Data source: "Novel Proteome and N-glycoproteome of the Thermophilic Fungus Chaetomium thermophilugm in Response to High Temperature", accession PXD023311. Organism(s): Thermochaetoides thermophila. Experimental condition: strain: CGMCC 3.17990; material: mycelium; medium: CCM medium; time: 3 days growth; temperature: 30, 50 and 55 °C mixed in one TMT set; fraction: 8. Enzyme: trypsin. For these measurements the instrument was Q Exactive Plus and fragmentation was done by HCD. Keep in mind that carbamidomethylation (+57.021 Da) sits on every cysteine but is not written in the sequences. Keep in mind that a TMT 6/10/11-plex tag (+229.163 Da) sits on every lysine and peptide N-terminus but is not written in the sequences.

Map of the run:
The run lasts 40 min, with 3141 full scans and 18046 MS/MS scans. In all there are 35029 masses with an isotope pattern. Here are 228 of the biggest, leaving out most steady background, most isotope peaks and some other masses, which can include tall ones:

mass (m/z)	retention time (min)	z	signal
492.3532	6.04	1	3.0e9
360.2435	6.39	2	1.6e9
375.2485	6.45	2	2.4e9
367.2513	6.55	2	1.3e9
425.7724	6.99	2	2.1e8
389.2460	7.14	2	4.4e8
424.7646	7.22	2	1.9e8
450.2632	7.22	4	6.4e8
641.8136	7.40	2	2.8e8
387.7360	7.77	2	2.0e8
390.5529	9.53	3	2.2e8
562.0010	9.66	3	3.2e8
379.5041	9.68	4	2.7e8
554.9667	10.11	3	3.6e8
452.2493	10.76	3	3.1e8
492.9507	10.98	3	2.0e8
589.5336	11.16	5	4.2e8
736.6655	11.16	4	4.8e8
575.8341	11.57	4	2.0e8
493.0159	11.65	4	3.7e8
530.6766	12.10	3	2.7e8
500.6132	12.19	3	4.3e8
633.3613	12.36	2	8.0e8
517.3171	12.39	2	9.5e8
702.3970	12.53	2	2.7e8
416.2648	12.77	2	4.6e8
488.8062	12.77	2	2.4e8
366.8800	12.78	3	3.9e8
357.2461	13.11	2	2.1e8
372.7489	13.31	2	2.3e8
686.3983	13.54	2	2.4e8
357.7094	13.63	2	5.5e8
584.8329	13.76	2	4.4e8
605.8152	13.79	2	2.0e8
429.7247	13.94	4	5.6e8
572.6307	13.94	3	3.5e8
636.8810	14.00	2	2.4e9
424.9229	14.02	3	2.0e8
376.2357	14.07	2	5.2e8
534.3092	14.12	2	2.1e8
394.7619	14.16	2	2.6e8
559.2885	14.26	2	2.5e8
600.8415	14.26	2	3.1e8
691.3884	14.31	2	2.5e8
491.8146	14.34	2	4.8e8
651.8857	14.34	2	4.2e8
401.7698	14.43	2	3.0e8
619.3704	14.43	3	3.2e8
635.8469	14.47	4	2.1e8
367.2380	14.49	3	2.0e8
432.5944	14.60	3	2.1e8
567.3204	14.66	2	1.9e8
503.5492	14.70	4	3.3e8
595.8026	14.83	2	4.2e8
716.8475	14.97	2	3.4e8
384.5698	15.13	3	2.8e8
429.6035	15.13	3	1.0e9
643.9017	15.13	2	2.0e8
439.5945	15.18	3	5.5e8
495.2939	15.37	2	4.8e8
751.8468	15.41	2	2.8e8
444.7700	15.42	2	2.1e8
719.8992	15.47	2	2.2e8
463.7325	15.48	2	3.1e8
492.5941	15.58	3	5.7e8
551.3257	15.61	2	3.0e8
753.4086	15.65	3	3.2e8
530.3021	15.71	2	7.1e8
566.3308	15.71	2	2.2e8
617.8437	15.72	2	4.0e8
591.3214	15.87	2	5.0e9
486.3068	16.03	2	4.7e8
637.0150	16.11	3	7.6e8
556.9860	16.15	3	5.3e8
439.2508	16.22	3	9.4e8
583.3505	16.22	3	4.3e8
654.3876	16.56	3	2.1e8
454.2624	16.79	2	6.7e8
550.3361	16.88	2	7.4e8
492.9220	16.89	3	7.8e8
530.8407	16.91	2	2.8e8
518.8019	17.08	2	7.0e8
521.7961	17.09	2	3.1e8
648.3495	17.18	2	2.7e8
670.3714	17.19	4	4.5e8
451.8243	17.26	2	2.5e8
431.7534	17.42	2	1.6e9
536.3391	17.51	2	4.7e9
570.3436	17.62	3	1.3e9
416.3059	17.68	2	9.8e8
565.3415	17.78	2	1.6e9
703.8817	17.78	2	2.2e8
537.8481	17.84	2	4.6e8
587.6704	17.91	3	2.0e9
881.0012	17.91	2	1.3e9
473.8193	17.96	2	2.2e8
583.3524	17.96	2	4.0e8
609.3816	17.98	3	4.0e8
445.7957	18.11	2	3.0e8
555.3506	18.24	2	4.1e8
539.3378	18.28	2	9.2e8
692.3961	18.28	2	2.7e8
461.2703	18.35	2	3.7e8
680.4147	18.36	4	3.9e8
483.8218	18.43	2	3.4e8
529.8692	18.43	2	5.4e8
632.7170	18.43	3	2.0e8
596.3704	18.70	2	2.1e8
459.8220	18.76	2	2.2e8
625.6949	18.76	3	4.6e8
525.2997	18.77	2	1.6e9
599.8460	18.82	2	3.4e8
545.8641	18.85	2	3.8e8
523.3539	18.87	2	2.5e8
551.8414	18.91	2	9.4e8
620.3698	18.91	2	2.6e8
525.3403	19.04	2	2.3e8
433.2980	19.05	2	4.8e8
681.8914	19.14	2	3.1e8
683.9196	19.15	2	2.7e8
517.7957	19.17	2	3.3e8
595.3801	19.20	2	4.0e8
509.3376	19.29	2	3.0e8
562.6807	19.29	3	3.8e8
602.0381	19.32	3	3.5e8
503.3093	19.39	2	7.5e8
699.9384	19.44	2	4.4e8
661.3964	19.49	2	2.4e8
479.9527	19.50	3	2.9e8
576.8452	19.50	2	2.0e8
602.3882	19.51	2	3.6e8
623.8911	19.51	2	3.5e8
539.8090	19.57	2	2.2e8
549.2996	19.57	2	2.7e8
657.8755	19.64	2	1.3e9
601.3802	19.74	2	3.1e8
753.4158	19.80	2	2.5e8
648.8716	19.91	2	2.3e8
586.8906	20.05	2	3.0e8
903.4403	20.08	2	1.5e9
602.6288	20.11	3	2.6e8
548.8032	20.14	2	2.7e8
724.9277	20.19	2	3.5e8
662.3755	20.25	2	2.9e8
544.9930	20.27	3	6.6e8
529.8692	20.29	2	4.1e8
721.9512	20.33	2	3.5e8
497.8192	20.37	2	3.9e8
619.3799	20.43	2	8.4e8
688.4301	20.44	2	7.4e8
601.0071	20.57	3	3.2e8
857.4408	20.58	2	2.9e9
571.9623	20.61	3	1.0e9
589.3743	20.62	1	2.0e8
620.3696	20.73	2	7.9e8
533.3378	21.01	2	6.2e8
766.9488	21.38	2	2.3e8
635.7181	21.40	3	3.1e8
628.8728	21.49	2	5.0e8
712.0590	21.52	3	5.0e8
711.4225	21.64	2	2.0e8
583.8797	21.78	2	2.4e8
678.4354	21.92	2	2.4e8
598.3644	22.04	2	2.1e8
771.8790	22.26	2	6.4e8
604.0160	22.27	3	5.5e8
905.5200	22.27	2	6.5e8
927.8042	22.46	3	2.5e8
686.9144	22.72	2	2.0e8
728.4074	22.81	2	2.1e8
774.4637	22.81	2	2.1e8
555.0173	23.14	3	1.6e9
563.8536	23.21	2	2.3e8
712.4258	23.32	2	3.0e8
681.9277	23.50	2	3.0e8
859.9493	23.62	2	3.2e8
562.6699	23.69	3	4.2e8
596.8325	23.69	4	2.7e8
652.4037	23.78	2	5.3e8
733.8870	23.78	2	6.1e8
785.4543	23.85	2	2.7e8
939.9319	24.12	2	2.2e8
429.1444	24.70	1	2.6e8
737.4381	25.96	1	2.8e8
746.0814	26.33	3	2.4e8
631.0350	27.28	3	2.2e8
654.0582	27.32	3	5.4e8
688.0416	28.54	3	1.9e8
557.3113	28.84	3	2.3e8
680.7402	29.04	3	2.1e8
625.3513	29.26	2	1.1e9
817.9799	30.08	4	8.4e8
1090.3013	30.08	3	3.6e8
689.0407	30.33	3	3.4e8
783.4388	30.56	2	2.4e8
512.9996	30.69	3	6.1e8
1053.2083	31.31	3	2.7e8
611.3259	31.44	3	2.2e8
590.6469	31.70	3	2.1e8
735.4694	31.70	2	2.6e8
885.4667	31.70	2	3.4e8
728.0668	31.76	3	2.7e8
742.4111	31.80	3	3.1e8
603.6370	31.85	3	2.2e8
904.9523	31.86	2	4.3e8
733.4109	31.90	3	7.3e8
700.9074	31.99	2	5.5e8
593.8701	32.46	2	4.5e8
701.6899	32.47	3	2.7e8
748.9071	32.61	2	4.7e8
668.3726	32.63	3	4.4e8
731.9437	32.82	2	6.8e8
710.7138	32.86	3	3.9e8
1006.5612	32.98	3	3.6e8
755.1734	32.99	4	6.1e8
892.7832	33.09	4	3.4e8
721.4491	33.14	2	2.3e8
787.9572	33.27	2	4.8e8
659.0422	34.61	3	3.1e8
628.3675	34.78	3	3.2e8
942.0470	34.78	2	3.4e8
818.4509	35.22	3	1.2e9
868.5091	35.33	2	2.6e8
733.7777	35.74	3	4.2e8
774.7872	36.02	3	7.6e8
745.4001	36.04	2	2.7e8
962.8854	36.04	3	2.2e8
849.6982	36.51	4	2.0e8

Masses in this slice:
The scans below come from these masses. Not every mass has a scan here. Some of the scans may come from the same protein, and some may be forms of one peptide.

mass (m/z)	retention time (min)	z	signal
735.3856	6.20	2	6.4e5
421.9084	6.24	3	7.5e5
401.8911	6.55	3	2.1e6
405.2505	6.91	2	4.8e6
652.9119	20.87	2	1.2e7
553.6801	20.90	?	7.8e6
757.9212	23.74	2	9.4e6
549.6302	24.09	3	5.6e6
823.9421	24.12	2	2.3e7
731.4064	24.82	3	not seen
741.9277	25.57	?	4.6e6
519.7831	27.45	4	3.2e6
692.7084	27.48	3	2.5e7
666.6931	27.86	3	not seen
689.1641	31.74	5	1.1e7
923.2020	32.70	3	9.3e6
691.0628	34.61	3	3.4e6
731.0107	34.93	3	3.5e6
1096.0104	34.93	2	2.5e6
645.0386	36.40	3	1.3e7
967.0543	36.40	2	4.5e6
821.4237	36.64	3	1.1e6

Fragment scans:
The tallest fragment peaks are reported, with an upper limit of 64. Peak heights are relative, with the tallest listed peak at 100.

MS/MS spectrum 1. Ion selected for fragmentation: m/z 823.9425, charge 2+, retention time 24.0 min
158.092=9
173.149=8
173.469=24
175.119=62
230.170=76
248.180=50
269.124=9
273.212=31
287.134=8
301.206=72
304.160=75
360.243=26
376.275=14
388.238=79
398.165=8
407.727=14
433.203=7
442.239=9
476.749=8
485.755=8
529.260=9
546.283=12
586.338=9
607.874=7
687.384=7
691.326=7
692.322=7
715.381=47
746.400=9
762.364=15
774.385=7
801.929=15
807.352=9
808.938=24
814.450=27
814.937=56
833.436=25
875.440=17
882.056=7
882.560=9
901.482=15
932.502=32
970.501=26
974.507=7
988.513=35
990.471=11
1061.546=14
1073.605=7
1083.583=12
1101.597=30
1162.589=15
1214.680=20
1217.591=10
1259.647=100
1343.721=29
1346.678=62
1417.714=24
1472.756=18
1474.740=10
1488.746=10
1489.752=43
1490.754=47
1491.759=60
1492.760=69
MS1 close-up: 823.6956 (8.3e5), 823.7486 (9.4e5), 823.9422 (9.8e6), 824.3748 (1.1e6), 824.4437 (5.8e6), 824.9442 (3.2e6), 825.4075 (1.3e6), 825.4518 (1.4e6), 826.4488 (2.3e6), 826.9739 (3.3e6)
Peak assignments:
* 175.119 = y1 +R
* 304.160 = y2 +Q[+0.9840]
* 433.203 = y3 +E
* 546.283 = y4 +L
* 746.400 = y6 +SI
* 833.436 = y7 +S
* 932.502 = y8 +V
* 1061.546 = y9 +E
* 1162.589 = y10 +T
* 1259.647 = y11 +P
* 1346.678 = y12 +S
* 301.206 = b1 +A
* 388.238 = b2 +S
* 586.338 = b4 +PT
* 715.381 = b5 +E
* 814.450 = b6 +V
* 901.482 = b7 +S
* 988.513 = b8 +S
* 1101.597 = b9 +I
* 1214.680 = b10 +L
* 1343.721 = b11 +E
* 1472.756 = b12 +Q[+0.9840]
* 158.092 = y1-NH3
* 287.134 = y2-NH3
* 529.260 = y4-NH3
* 970.501 = b8-H2O
* 1083.583 = b9-H2O
* 273.212 = a1
* 360.243 = a2
* 687.384 = a5
* 1073.605 = a9
* 814.937 = precursor-H2O^2+
* 230.170 = intact tag
Call: ASPTEVSSILEQ[+0.9840]R, 99%

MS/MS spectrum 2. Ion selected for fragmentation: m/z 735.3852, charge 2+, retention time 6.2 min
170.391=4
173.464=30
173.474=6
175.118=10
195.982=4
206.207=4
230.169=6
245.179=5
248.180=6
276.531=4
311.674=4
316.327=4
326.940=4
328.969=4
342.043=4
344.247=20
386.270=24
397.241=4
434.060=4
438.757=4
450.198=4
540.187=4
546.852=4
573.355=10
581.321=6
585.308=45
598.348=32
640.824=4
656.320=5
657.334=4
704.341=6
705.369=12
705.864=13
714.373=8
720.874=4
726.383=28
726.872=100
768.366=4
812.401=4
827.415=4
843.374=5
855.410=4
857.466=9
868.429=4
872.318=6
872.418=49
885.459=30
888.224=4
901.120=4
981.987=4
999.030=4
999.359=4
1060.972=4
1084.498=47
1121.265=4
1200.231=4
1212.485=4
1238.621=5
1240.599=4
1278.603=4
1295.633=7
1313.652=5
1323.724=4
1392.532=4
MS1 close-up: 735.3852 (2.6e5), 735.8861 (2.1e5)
Peak assignments:
* 175.118 = y1 +R
* 585.308 = y7
* 872.418 = y10 +SAE
* 1084.498 = y12 +PD
* 386.270 = b1 +R
* 598.348 = b3 +PD
* 885.459 = b6 +SAE
* 1238.621 = b11
* 768.366 = y9-NH3
* 581.321 = b3-NH3
* 868.429 = b6-NH3
* 857.466 = a6
* 726.383 = precursor-H2O^2+
* 726.872 = precursor-NH3^2+
* 230.169 = intact tag
Call: RPDSAEPGAGAGR, 65%

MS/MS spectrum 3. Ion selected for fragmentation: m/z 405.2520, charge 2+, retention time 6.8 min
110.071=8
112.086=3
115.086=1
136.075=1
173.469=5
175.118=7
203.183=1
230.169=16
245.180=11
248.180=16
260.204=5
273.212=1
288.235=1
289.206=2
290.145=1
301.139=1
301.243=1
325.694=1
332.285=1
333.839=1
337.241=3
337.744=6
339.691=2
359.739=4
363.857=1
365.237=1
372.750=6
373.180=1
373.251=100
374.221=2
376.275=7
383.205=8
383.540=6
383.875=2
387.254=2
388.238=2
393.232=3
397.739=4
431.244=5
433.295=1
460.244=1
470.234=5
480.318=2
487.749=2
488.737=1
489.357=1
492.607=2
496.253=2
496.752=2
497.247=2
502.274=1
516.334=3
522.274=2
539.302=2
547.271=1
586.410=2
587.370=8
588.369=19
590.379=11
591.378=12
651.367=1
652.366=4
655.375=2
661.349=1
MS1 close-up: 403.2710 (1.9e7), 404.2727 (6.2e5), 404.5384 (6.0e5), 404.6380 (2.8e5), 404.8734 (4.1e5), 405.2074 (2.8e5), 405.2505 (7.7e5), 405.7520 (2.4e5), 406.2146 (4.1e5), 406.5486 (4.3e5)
Peak assignments: none made
Call: no peptide assigned

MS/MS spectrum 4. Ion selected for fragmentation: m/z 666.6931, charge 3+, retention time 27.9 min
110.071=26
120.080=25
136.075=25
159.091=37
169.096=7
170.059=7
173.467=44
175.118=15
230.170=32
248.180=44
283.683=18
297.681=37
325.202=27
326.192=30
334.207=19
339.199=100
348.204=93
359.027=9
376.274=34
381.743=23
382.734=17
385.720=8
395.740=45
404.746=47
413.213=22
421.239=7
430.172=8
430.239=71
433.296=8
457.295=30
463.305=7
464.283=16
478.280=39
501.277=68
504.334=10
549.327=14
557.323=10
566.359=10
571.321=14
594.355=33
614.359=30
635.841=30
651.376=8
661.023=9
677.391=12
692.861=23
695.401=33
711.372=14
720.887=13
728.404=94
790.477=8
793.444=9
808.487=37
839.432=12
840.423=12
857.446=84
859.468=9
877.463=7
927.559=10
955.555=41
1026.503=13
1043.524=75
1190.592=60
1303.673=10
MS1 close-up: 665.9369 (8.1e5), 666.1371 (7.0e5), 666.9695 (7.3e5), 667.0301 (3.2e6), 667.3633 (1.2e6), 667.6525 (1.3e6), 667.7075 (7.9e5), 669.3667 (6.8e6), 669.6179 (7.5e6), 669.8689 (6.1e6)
Peak assignments:
* 175.118 = y1 +R
* 430.239 = y4 +PAS
* 501.277 = y5 +A
* 614.359 = y6 +L
* 728.404 = y7 +N
* 857.446 = y8 +E
* 1043.524 = y9 +W
* 1190.592 = y10 +F
* 1303.673 = y11 +L
* 457.295 = b2 +LN
* 594.355 = b3 +H
* 297.681 = b3^2+
* 695.401 = b4 +T
* 348.204 = b4^2+
* 808.487 = b5 +L
* 404.746 = b5^2+
* 955.555 = b6 +F
* 478.280 = b6^2+
* 571.321 = b7^2+ +W
* 635.841 = b8^2+ +E
* 692.861 = b9^2+ +N
* 413.213 = y4-NH3
* 711.372 = y7-NH3
* 839.432 = y8-H2O
* 840.423 = y8-NH3
* 1026.503 = y9-NH3
* 677.391 = b4-H2O
* 339.199 = b4-H2O^2+
* 790.477 = b5-H2O
* 395.740 = b5-H2O^2+
* 566.359 = a3
* 927.559 = a6
* 661.023 = precursor-NH3^3+
* 169.096 = int AP
* 430.172 = int WEN
* 110.071 = immonium H
* 120.080 = immonium F
* 159.091 = immonium W
* 230.170 = intact tag
Call: LNHTLFWENLAPASR, 99%

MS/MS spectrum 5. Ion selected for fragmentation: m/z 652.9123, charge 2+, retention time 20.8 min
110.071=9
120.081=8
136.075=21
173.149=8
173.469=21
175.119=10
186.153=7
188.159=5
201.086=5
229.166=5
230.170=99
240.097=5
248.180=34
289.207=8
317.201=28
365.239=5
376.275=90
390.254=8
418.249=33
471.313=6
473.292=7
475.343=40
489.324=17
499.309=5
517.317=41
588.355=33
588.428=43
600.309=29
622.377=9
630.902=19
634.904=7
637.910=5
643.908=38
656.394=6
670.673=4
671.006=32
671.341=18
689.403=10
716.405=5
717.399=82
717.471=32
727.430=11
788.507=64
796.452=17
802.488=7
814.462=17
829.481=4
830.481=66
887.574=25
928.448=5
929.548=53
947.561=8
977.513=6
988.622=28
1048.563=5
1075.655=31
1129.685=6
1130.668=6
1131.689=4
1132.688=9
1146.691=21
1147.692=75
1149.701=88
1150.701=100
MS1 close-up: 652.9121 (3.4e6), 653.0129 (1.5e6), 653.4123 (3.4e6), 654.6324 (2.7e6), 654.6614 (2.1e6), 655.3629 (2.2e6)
Peak assignments:
* 376.275 = y1 +K
* 475.343 = y2 +V
* 588.428 = y3 +L
* 717.471 = y4 +Q[+0.9840]
* 788.507 = y5 +A
* 887.574 = y6 +V
* 988.622 = y7 +T
* 317.201 = b1 +S
* 418.249 = b2 +T
* 517.317 = b3 +V
* 588.355 = b4 +A
* 717.399 = b5 +Q[+0.9840]
* 830.481 = b6 +L
* 929.548 = b7 +V
* 499.309 = b3-H2O
* 289.207 = a1
* 390.254 = a2
* 489.324 = a3
* 689.403 = a5
* 802.488 = a6
* 643.908 = precursor-H2O^2+
* 201.086 = int AQ[+0.9840]
* 230.170 = intact tag
Call: STVAQ[+0.9840]LVK, 99%

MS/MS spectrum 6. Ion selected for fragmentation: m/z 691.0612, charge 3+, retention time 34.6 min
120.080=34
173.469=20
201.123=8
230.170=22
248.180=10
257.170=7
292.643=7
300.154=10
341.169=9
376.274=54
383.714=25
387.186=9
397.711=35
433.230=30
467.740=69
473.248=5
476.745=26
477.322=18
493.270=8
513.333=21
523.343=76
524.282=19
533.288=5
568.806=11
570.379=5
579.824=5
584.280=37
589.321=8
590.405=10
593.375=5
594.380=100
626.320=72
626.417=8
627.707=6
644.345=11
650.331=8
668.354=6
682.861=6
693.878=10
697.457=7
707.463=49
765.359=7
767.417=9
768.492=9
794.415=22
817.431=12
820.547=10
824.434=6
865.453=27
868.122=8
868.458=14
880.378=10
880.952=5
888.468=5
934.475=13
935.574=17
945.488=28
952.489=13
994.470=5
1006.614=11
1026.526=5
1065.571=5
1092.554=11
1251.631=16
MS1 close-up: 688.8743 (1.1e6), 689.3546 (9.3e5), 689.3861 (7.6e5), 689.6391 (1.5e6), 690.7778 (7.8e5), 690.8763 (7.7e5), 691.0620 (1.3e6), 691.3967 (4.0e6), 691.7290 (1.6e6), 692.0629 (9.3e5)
Peak assignments:
* 376.274 = y1 +K
* 523.343 = y2 +F
* 594.380 = y3 +A
* 707.463 = y4 +L
* 820.547 = y5 +L
* 935.574 = y6 +D
* 1006.614 = y7 +A
* 584.280 = b3 +HGC
* 292.643 = b3^2+
* 341.169 = b4^2+ +P
* 794.415 = b5 +L
* 397.711 = b5^2+
* 865.453 = b6 +A
* 433.230 = b6^2+
* 952.489 = b7 +S
* 476.745 = b7^2+
* 1065.571 = b8 +L
* 533.288 = b8^2+
* 568.806 = b9^2+ +A
* 1251.631 = b10 +D
* 626.320 = b10^2+
* 682.861 = b11^2+ +L
* 934.475 = b7-H2O
* 467.740 = b7-H2O^2+
* 524.282 = b8-H2O^2+
* 201.123 = int SL
* 300.154 = int LAD
* 387.186 = int SLAD
* 120.080 = immonium F
* 230.170 = intact tag
Call: HGCPLASLADLLAFK, 99%

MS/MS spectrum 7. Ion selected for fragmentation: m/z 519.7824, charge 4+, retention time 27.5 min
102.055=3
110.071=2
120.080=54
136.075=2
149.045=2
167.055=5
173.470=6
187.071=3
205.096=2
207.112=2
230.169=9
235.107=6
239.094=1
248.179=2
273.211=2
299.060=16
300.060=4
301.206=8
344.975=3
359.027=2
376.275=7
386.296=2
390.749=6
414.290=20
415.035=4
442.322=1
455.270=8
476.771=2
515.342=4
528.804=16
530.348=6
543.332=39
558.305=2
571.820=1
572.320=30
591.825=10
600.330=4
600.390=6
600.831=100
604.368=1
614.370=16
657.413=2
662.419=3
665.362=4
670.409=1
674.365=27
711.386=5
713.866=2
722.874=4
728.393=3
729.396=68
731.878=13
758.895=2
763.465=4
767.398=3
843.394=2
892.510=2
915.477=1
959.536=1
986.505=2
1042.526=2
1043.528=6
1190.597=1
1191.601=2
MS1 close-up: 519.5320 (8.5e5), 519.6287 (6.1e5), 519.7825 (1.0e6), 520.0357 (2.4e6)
Peak assignments:
* 376.275 = y1 +K
* 390.749 = y4^2+ +TFR
* 455.270 = y5^2+ +E
* 528.804 = y6^2+ +F
* 572.320 = y7^2+ +S
* 600.831 = y8^2+ +G
* 674.365 = y9^2+ +F
* 731.878 = y10^2+ +D
* 767.398 = y11^2+ +A
* 301.206 = b1 +A
* 414.290 = b2 +I
* 543.332 = b3 +E
* 614.370 = b4 +A
* 729.396 = b5 +D
* 662.419 = y3-NH3
* 763.465 = y4-NH3
* 892.510 = y5-NH3
* 591.825 = y8-H2O^2+
* 665.362 = y9-H2O^2+
* 722.874 = y10-H2O^2+
* 711.386 = b5-H2O
* 915.477 = b7-H2O
* 273.211 = a1
* 386.296 = a2
* 515.342 = a3
* 187.071 = int AD
* 205.096 = int FG
* 207.112 = int SF-CO
* 235.107 = int SF
* 102.055 = immonium E
* 120.080 = immonium F
* 230.169 = intact tag
Call: AIEADFGSFETFRK, 99%

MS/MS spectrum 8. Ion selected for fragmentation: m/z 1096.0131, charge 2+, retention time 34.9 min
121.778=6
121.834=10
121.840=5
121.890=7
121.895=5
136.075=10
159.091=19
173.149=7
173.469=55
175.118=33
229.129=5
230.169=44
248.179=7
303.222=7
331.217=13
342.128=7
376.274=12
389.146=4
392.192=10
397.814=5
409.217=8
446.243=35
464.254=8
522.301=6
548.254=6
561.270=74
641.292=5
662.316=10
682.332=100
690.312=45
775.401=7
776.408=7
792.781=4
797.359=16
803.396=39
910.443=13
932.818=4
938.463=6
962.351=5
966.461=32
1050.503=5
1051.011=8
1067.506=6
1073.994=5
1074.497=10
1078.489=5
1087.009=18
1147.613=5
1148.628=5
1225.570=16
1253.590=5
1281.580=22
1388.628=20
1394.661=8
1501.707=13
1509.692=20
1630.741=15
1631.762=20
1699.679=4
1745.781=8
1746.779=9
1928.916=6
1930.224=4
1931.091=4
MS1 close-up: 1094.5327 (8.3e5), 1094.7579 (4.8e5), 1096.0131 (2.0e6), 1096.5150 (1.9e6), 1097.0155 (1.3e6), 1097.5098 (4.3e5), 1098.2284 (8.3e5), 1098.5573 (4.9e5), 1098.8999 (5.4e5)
Peak assignments:
* 175.118 = y1 +R
* 409.217 = y3 +YA
* 522.301 = y4 +I
* 682.332 = y5 +C
* 797.359 = y6 +D
* 910.443 = y7 +I
* 1225.570 = y9 +EW
* 1388.628 = y10 +Y
* 1501.707 = y11 +L
* 1630.741 = y12 +E
* 1745.781 = y13 +D
* 331.217 = b1 +T
* 446.243 = b2 +D
* 561.270 = b3 +D
* 690.312 = b4 +E
* 803.396 = b5 +L
* 966.461 = b6 +Y
* 1281.580 = b8 +EW
* 1394.661 = b9 +I
* 1509.692 = b10 +D
* 229.129 = y2-NH3
* 392.192 = y3-NH3
* 303.222 = a1
* 662.316 = a4
* 775.401 = a5
* 938.463 = a6
* 1253.590 = a8
* 1087.009 = precursor-H2O^2+
* 389.146 = int IDC
* 136.075 = immonium Y
* 159.091 = immonium W
* 230.169 = intact tag
* 1746.779 = y13 iso1
Call: TDDELYEWIDCIYAR, 99%

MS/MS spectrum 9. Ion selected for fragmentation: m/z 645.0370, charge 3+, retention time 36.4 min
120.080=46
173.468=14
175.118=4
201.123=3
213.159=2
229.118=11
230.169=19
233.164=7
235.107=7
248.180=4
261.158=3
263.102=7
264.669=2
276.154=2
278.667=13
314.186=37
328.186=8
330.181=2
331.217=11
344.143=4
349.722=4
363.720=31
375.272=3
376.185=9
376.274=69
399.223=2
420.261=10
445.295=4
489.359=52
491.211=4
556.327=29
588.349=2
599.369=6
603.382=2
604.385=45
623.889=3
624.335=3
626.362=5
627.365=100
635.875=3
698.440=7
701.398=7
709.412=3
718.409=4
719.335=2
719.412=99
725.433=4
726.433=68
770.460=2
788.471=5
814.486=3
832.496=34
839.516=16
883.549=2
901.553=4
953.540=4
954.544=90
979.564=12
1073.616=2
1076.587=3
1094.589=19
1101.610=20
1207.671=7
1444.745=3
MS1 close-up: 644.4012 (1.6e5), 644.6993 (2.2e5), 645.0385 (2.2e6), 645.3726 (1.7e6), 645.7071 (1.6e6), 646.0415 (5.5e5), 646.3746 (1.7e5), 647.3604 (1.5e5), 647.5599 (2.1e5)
Peak assignments:
* 376.274 = y1 +K
* 489.359 = y2 +L
* 604.385 = y3 +D
* 719.412 = y4 +N[+0.9840]
* 832.496 = y5 +L
* 979.564 = y6 +F
* 1094.589 = y7 +D
* 1207.671 = y8 +L
* 331.217 = b1 +T
* 556.327 = b3 +PQ
* 627.365 = b4 +A
* 726.433 = b5 +V
* 839.516 = b6 +L
* 954.544 = b7 +D
* 1101.610 = b8 +F
* 1444.745 = b11 +LN[+0.9840]D
* 701.398 = y4-H2O
* 814.486 = y5-H2O
* 1076.587 = y7-H2O
* 709.412 = b5-NH3
* 599.369 = a4
* 698.440 = a5
* 1073.616 = a8
* 201.123 = int LD-CO
* 213.159 = int VL
* 229.118 = int LD
* 233.164 = int FL-CO
* 235.107 = int DF-CO
* 261.158 = int FL
* 263.102 = int DF
* 328.186 = int VLD
* 344.143 = int LN[+0.9840]D
* 376.185 = int LDF
* 399.223 = int AVLD
* 491.211 = int DFLN[+0.9840]
* 624.335 = int PQAVLD
* 120.080 = immonium F
* 230.169 = intact tag
Call: TPQAVLDFLN[+0.9840]DLK, 99%

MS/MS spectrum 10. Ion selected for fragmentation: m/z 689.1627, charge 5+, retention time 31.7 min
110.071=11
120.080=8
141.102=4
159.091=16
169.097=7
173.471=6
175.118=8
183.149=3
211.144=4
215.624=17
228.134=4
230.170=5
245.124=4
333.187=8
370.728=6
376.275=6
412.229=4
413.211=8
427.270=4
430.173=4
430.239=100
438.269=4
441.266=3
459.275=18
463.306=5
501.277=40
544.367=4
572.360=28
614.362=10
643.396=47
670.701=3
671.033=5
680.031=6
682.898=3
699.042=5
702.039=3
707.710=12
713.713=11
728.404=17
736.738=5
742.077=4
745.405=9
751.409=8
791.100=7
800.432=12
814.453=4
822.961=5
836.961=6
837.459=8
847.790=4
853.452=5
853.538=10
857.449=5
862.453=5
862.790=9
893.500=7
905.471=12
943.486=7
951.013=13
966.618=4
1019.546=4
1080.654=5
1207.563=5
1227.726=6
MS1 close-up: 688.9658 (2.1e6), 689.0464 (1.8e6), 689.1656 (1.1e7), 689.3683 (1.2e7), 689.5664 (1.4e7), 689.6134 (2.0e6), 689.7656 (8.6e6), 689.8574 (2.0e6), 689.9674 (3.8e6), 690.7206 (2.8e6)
Against scan 4, the neutral mass is about 1443.72 Da heavier. Shared peaks include scan 4's y1, y4, y5, y6, y7 and y8. Moved by the same mass, divided by the ion's charge: that scan's b3^2+ to 1019.546 (b18^2+ here).
Peak assignments:
* 175.118 = y1 +R
* 333.187 = y3 +AS
* 430.239 = y4 +P
* 215.624 = y4^2+
* 501.277 = y5 +A
* 614.362 = y6 +L
* 728.404 = y7 +N
* 857.449 = y8 +E
* 459.275 = b3 +AAS
* 572.360 = b4 +L
* 643.396 = b5 +A
* 853.538 = b7 +PL
* 966.618 = b8 +L
* 1080.654 = b9 +N
* 1227.726 = b10 +F
* 682.898 = b11^2+ +H
* 836.961 = b15^2+
* 893.500 = b16^2+ +L
* 951.013 = b17^2+ +N[+0.9840]
* 1019.546 = b18^2+ +H
* 680.031 = b18^3+
* 713.713 = b19^3+ +T
* 751.409 = b20^3+ +L
* 800.432 = b21^3+ +F
* 862.453 = b22^3+ +W
* 905.471 = b23^3+ +E
* 943.486 = b24^3+ +N
* 245.124 = y2-NH3
* 412.229 = y4-H2O
* 413.211 = y4-NH3
* 441.266 = b3-H2O
* 544.367 = a4
* 141.102 = int AP-CO
* 169.097 = int AP
* 183.149 = int PL-CO
* 211.144 = int PL
* 228.134 = int LN
* 430.173 = int WEN
* 438.269 = int PLLN
* 110.071 = immonium H
* 120.080 = immonium F
* 159.091 = immonium W
* 230.170 = intact tag
* 837.459 = b15^2+ iso1
* 862.790 = b22^3+ iso1
Call: AASLAPLLNFHGGGHLN[+0.9840]HTLFWENLAPASR, 98%

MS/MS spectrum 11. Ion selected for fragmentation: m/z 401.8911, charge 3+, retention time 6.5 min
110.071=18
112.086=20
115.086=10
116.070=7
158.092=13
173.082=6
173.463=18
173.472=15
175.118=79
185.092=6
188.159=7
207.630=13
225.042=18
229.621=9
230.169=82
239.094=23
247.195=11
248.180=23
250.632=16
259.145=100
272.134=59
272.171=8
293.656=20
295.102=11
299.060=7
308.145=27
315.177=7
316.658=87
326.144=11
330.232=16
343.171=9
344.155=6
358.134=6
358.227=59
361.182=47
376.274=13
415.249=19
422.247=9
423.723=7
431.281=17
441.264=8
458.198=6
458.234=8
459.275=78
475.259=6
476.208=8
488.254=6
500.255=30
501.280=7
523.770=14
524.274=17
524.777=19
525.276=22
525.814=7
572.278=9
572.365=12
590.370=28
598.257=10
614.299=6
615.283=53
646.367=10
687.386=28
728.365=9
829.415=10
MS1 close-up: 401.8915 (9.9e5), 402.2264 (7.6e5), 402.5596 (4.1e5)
Peak assignments:
* 175.118 = y1 +R
* 361.182 = y3 +GE
* 259.145 = y4^2+ +R
* 316.658 = y5^2+ +N[+0.9840]
* 423.723 = y7^2+ +TL
* 358.227 = b1 +Q
* 459.275 = b2 +T
* 687.386 = b4 +LN[+0.9840]
* 422.247 = b5^2+ +R
* 158.092 = y1-NH3
* 343.171 = y3-H2O
* 344.155 = y3-NH3
* 500.255 = y4-NH3
* 250.632 = y4-NH3^2+
* 614.299 = y5-H2O
* 615.283 = y5-NH3
* 308.145 = y5-NH3^2+
* 728.365 = y6-NH3
* 829.415 = y7-NH3
* 441.264 = b2-H2O
* 330.232 = a1
* 431.281 = a2
* 272.134 = int N[+0.9840]R
* 458.198 = int N[+0.9840]RGE
* 112.086 = immonium R-NH3
* 230.169 = intact tag
Call: QTLN[+0.9840]RGER, 99%

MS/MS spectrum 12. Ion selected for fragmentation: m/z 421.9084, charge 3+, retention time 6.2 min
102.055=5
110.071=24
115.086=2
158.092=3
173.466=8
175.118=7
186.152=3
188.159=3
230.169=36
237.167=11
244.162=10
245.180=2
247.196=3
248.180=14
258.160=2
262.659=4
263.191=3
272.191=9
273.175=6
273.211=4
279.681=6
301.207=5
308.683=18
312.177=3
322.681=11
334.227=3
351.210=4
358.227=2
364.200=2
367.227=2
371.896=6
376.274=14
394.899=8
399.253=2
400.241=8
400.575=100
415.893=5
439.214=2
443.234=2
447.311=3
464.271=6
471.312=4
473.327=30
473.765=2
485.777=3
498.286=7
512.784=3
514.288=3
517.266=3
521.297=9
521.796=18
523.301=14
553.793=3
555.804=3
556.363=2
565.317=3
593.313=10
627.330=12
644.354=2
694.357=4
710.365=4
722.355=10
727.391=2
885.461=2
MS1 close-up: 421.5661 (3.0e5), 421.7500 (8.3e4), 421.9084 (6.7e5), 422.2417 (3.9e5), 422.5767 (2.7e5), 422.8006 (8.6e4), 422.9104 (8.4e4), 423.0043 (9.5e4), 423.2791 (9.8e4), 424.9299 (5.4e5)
Peak assignments: none made
Call: unidentified

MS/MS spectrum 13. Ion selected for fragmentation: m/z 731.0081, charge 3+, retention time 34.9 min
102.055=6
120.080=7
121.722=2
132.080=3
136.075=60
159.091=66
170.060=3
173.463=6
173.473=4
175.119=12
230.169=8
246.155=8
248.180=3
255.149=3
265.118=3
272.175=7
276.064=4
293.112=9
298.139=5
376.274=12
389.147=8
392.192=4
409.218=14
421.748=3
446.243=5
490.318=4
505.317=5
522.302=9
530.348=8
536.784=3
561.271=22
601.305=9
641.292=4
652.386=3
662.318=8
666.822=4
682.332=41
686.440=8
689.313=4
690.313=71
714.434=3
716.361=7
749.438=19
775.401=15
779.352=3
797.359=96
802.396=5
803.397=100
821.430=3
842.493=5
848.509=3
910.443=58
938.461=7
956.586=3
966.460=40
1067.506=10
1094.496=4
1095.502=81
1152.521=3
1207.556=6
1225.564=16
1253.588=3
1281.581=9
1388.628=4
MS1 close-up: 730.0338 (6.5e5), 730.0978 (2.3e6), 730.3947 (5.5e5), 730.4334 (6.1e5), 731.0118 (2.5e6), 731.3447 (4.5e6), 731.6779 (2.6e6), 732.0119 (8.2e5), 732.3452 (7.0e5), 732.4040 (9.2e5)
The same neutral mass as scan 8, in a different charge state and at about the same time. Recurring here: that scan's y1, y3, y4, y5, y6, y7, y9 and y10.
Peak assignments:
* 175.119 = y1 +R
* 246.155 = y2 +A
* 409.218 = y3 +Y
* 522.302 = y4 +I
* 682.332 = y5 +C
* 797.359 = y6 +D
* 910.443 = y7 +I
* 1225.564 = y9 +EW
* 1388.628 = y10 +Y
* 446.243 = b2 +TD
* 561.271 = b3 +D
* 690.313 = b4 +E
* 803.397 = b5 +L
* 966.460 = b6 +Y
* 1095.502 = b7 +E
* 1281.581 = b8 +W
* 392.192 = y3-NH3
* 779.352 = y6-H2O
* 1207.556 = y9-H2O
* 662.318 = a4
* 775.401 = a5
* 938.461 = a6
* 1067.506 = a7
* 1253.588 = a8
* 265.118 = int YE-CO
* 276.064 = int DC
* 293.112 = int YE
* 389.147 = int IDC
* 102.055 = immonium E
* 136.075 = immonium Y
* 159.091 = immonium W
* 230.169 = intact tag
Call: TDDELYEWIDCIYAR, 99%

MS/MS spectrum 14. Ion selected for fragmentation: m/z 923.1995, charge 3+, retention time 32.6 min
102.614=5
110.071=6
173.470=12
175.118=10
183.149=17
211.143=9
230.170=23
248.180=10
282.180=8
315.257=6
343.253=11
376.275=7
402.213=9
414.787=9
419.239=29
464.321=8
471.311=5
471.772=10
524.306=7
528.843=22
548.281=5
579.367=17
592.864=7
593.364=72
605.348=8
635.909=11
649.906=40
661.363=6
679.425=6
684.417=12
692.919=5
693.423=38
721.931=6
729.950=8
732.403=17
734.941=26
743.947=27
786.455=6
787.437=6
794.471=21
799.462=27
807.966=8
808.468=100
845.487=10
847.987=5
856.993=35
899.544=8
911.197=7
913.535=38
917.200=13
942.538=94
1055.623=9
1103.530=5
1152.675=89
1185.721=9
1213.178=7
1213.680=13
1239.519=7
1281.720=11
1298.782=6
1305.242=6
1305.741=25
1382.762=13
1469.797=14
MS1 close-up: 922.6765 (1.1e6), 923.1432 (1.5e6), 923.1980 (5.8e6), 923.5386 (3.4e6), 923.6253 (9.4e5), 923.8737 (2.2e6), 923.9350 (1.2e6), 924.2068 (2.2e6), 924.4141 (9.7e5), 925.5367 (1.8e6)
Peak assignments:
* 175.118 = y1 +R
* 419.239 = y3 +PF
* 548.281 = y4 +E
* 661.363 = y5 +L
* 732.403 = y6 +A
* 845.487 = y7 +L
* 942.538 = y8 +P
* 471.772 = y8^2+
* 1055.623 = y9 +I
* 1152.675 = y10 +P
* 1281.720 = y11 +E
* 1382.762 = y12 +T
* 1469.797 = y13 +S
* 1213.178 = y19^2+
* 343.253 = b1 +I
* 471.311 = b2 +Q
* 414.787 = b3^2+ +K
* 464.321 = b4^2+ +V
* 528.843 = b5^2+ +E
* 1185.721 = b6 +E
* 593.364 = b6^2+
* 649.906 = b7^2+ +I
* 693.423 = b8^2+ +S
* 743.947 = b9^2+ +T
* 808.468 = b10^2+ +E
* 856.993 = b11^2+ +P
* 913.535 = b12^2+ +I
* 402.213 = y3-NH3
* 684.417 = b8-H2O^2+
* 734.941 = b9-H2O^2+
* 799.462 = b10-H2O^2+
* 847.987 = b11-H2O^2+
* 315.257 = a1
* 917.200 = precursor-H2O^3+
* 183.149 = int PI-CO
* 211.143 = int PI
* 282.180 = int PLA
* 524.306 = int PLALE
* 230.170 = intact tag
* 1213.680 = y19^2+ iso1
Call: IQKVEEISTEPIPLALEPFR, 99%

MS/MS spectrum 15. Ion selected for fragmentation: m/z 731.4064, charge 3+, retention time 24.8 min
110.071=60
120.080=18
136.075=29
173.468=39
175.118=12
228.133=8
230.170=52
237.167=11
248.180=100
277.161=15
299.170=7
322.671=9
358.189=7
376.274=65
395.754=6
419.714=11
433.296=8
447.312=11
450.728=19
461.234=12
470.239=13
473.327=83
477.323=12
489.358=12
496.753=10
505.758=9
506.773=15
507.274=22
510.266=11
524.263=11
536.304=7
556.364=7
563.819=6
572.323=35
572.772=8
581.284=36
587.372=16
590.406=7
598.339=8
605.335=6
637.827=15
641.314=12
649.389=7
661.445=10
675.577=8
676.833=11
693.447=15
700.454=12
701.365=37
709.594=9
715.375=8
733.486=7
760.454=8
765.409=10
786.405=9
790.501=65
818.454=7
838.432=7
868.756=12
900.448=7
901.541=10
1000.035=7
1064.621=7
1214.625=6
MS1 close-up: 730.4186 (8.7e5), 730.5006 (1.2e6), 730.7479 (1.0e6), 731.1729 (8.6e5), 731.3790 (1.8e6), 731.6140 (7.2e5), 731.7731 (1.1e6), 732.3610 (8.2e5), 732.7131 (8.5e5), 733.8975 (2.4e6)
Peak assignments: none made
Call: not identified

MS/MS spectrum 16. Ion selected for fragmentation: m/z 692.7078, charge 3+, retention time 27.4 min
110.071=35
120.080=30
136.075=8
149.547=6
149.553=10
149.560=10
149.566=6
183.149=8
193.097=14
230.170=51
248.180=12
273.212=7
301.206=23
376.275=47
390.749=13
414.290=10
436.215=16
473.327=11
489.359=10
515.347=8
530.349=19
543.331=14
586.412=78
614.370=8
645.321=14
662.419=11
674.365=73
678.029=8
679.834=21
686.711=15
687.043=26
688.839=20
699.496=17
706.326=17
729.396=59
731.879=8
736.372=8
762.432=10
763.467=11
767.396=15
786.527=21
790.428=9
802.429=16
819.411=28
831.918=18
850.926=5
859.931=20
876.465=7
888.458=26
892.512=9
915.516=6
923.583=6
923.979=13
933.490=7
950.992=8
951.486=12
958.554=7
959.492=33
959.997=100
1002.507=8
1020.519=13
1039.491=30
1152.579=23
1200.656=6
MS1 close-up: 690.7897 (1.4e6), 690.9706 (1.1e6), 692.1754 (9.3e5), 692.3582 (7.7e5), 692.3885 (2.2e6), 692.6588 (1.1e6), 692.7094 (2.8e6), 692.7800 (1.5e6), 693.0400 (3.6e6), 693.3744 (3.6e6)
The same neutral mass as scan 7, in a different charge state and at about the same time. The peaks in common include scan 7's b3, b4, b5, y1, y4^2+, y9^2+, y10^2+ and y11^2+.
Peak assignments:
* 376.275 = y1 +K
* 390.749 = y4^2+ +TFR
* 1200.656 = y8
* 674.365 = y9^2+ +F
* 731.879 = y10^2+ +D
* 767.396 = y11^2+ +A
* 831.918 = y12^2+ +E
* 888.458 = y13^2+ +I
* 301.206 = b1 +A
* 414.290 = b2 +I
* 543.331 = b3 +E
* 614.370 = b4 +A
* 729.396 = b5 +D
* 876.465 = b6 +F
* 933.490 = b7 +G
* 1020.519 = b8 +S
* 850.926 = b13^2+
* 662.419 = y3-NH3
* 763.467 = y4-NH3
* 892.512 = y5-NH3
* 1002.507 = b8-H2O
* 273.212 = a1
* 686.711 = precursor-H2O^3+
* 120.080 = immonium F
* 230.170 = intact tag
* 687.043 = precursor-H2O^3+ iso1
Call: AIEADFGSFETFRK, 99%

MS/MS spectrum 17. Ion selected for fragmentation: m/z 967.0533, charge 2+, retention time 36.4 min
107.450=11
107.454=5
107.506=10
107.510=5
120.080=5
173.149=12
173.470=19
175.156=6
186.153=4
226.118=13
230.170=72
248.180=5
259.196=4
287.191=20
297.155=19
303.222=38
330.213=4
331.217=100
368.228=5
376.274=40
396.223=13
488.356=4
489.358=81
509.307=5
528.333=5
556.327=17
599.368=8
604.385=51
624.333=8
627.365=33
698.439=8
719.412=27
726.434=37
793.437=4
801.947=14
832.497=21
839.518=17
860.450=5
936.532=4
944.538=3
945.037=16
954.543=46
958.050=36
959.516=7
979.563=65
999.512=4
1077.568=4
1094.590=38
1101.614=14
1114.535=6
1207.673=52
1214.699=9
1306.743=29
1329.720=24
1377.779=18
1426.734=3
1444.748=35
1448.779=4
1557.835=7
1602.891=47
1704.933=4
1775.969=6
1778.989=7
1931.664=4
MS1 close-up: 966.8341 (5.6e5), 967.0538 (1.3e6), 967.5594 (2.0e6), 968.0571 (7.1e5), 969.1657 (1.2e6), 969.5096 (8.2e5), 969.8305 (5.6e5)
Same neutral mass as scan 9, in a different charge state and at about the same time. The peaks in common include that scan's y1, y2, y3, y4, y5, y6, y7 and y8.
Peak assignments:
* 376.274 = y1 +K
* 489.358 = y2 +L
* 604.385 = y3 +D
* 719.412 = y4 +N[+0.9840]
* 832.497 = y5 +L
* 979.563 = y6 +F
* 1094.590 = y7 +D
* 1207.673 = y8 +L
* 1306.743 = y9 +V
* 1377.779 = y10 +A
* 1602.891 = y12 +PQ
* 801.947 = y12^2+
* 331.217 = b1 +T
* 556.327 = b3 +PQ
* 627.365 = b4 +A
* 726.434 = b5 +V
* 839.518 = b6 +L
* 954.543 = b7 +D
* 1101.614 = b8 +F
* 1214.699 = b9 +L
* 1329.720 = b10 +N[+0.9840]
* 1444.748 = b11 +D
* 1557.835 = b12 +L
* 1077.568 = y7-NH3
* 793.437 = y12-NH3^2+
* 936.532 = b7-H2O
* 1426.734 = b11-H2O
* 303.222 = a1
* 528.333 = a3
* 599.368 = a4
* 698.439 = a5
* 958.050 = precursor-H2O^2+
* 226.118 = int PQ
* 297.155 = int PQA
* 396.223 = int PQAV
* 509.307 = int PQAVL
* 624.333 = int PQAVLD
* 120.080 = immonium F
* 230.170 = intact tag
Call: TPQAVLDFLN[+0.9840]DLK, 99%

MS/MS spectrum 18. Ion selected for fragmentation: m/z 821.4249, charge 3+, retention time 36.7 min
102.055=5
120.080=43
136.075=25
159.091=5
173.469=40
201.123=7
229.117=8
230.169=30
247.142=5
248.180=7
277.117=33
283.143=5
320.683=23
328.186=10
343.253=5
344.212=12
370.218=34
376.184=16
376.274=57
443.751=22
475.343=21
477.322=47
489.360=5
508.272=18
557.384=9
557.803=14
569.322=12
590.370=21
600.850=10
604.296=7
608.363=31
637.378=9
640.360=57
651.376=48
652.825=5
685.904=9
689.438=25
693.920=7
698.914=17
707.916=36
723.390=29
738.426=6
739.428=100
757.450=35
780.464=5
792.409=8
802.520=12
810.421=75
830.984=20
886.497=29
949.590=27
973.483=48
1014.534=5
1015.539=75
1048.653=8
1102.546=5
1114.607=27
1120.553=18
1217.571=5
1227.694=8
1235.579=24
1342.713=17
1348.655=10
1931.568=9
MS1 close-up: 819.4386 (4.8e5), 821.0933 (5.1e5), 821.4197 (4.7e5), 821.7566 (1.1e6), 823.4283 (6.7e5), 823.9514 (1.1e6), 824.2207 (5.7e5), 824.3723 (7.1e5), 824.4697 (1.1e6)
Peak assignments:
* 376.274 = y1 +K
* 477.322 = y2 +T
* 608.363 = y3 +M
* 723.390 = y4 +D
* 810.421 = y5 +S
* 973.483 = y6 +Y
* 1120.553 = y7 +F
* 1235.579 = y8 +D
* 1348.655 = y9 +L
* 344.212 = b1 +N
* 569.322 = b3 +PQ
* 640.360 = b4 +A
* 739.428 = b5 +V
* 886.497 = b6 +F
* 1015.539 = b7 +E
* 1114.607 = b8 +V
* 1227.694 = b9 +L
* 1342.713 = b10 +D
* 792.409 = y5-H2O
* 1102.546 = y7-H2O
* 1217.571 = y8-H2O
* 201.123 = int EV-CO
* 229.117 = int EV
* 247.142 = int VF
* 277.117 = int FE
* 328.186 = int VLD
* 376.184 = int VFE
* 102.055 = immonium E
* 120.080 = immonium F
* 136.075 = immonium Y
* 230.169 = intact tag
Call: NPQAVFEVLDFYSDMTK, 99%

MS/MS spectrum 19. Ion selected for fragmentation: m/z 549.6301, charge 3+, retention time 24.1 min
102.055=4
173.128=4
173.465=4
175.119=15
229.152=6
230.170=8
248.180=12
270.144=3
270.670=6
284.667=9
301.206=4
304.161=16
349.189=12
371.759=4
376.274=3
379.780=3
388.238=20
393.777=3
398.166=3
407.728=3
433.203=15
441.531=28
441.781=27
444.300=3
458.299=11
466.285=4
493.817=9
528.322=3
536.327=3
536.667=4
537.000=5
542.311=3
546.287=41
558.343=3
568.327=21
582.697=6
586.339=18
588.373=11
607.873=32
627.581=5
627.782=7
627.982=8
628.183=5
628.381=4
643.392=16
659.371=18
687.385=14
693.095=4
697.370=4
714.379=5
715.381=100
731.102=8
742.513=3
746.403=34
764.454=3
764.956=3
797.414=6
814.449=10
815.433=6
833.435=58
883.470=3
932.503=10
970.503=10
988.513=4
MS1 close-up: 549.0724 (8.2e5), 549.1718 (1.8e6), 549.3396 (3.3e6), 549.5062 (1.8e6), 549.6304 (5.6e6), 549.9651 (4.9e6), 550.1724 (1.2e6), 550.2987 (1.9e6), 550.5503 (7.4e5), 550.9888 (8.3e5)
The same neutral mass as scan 1, at another charge and at about the same time. Shared peaks include that scan's b8, y1, y2, y3, y4, y6, y7 and y8.
Peak assignments:
* 175.119 = y1 +R
* 304.161 = y2 +Q[+0.9840]
* 433.203 = y3 +E
* 546.287 = y4 +L
* 659.371 = y5 +I
* 746.403 = y6 +S
* 833.435 = y7 +S
* 932.503 = y8 +V
* 301.206 = b1 +A
* 388.238 = b2 +S
* 586.339 = b4 +PT
* 715.381 = b5 +E
* 814.449 = b6 +V
* 988.513 = b8 +SS
* 568.327 = b4-H2O
* 697.370 = b5-H2O
* 883.470 = b7-H2O
* 970.503 = b8-H2O
* 558.343 = a4
* 687.385 = a5
* 102.055 = immonium E
* 230.170 = intact tag
Call: ASPTEVSSILEQ[+0.9840]R, 99%

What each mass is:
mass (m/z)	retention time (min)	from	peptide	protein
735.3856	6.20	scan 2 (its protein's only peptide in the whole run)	RPDSAEPGAGAGR (uncertain)	C2H2-type domain-containing protein (G0SA95), if the peptide is right (rests on one peptide)
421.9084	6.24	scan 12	unknown	-
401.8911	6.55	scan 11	QTLN[+0.9840]RGER	ATP synthase subunit alpha (G0SHR7)
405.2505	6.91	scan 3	unknown	-
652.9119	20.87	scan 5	STVAQ[+0.9840]LVK	ATP synthase subunit alpha (G0SHR7)
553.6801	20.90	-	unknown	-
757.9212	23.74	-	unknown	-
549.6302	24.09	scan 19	ASPTEVSSILEQ[+0.9840]R	ATP synthase subunit alpha (G0SHR7)
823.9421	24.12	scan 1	ASPTEVSSILEQ[+0.9840]R	ATP synthase subunit alpha (G0SHR7)
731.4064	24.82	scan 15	unknown	-
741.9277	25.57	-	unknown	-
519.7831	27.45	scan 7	AIEADFGSFETFRK	Superoxide dismutase (G0S339)
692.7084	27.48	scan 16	AIEADFGSFETFRK	Superoxide dismutase (G0S339)
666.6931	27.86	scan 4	LNHTLFWENLAPASR	Superoxide dismutase (G0S339)
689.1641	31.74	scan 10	AASLAPLLNFHGGGHLN[+0.9840]HTLFWENLAPASR	Superoxide dismutase (G0S339)
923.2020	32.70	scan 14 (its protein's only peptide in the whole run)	IQKVEEISTEPIPLALEPFR	Glycylpeptide N-tetradecanoyltransferase (G0S2Q3) (rests on one peptide)
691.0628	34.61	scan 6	HGCPLASLADLLAFK	non-specific serine/threonine protein kinase (G0S4S4)
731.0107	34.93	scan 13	TDDELYEWIDCIYAR	non-specific serine/threonine protein kinase (G0S4S4)
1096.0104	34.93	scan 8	TDDELYEWIDCIYAR	non-specific serine/threonine protein kinase (G0S4S4)
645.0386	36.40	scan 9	TPQAVLDFLN[+0.9840]DLK	Metalloendopeptidase-like protein (G0S7K9)
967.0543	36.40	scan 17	TPQAVLDFLN[+0.9840]DLK	Metalloendopeptidase-like protein (G0S7K9)
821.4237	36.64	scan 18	NPQAVFEVLDFYSDMTK	non-specific serine/threonine protein kinase (G0S4S4)

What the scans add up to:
- Scans 1, 5, 11 and 19: 3 peptides of ATP synthase subunit alpha (CTHT_0073120, G0SHR7, Chaetomium thermophilum). These scans cover residues 44-56, 252-259 and 457-464 of its 552 residues.
- Scans 4, 7, 10 and 16: 3 peptides of Superoxide dismutase (CTHT_0019550, G0S339, Chaetomium thermophilum). These scans cover residues 87-116 and 129-142 of its 227 residues.
- Scans 6, 8, 13 and 18: 3 peptides of non-specific serine/threonine protein kinase (CTHT_0023350, G0S4S4, Chaetomium thermophilum). These scans cover residues 171-185, 235-251 and 824-838 of its 842 residues.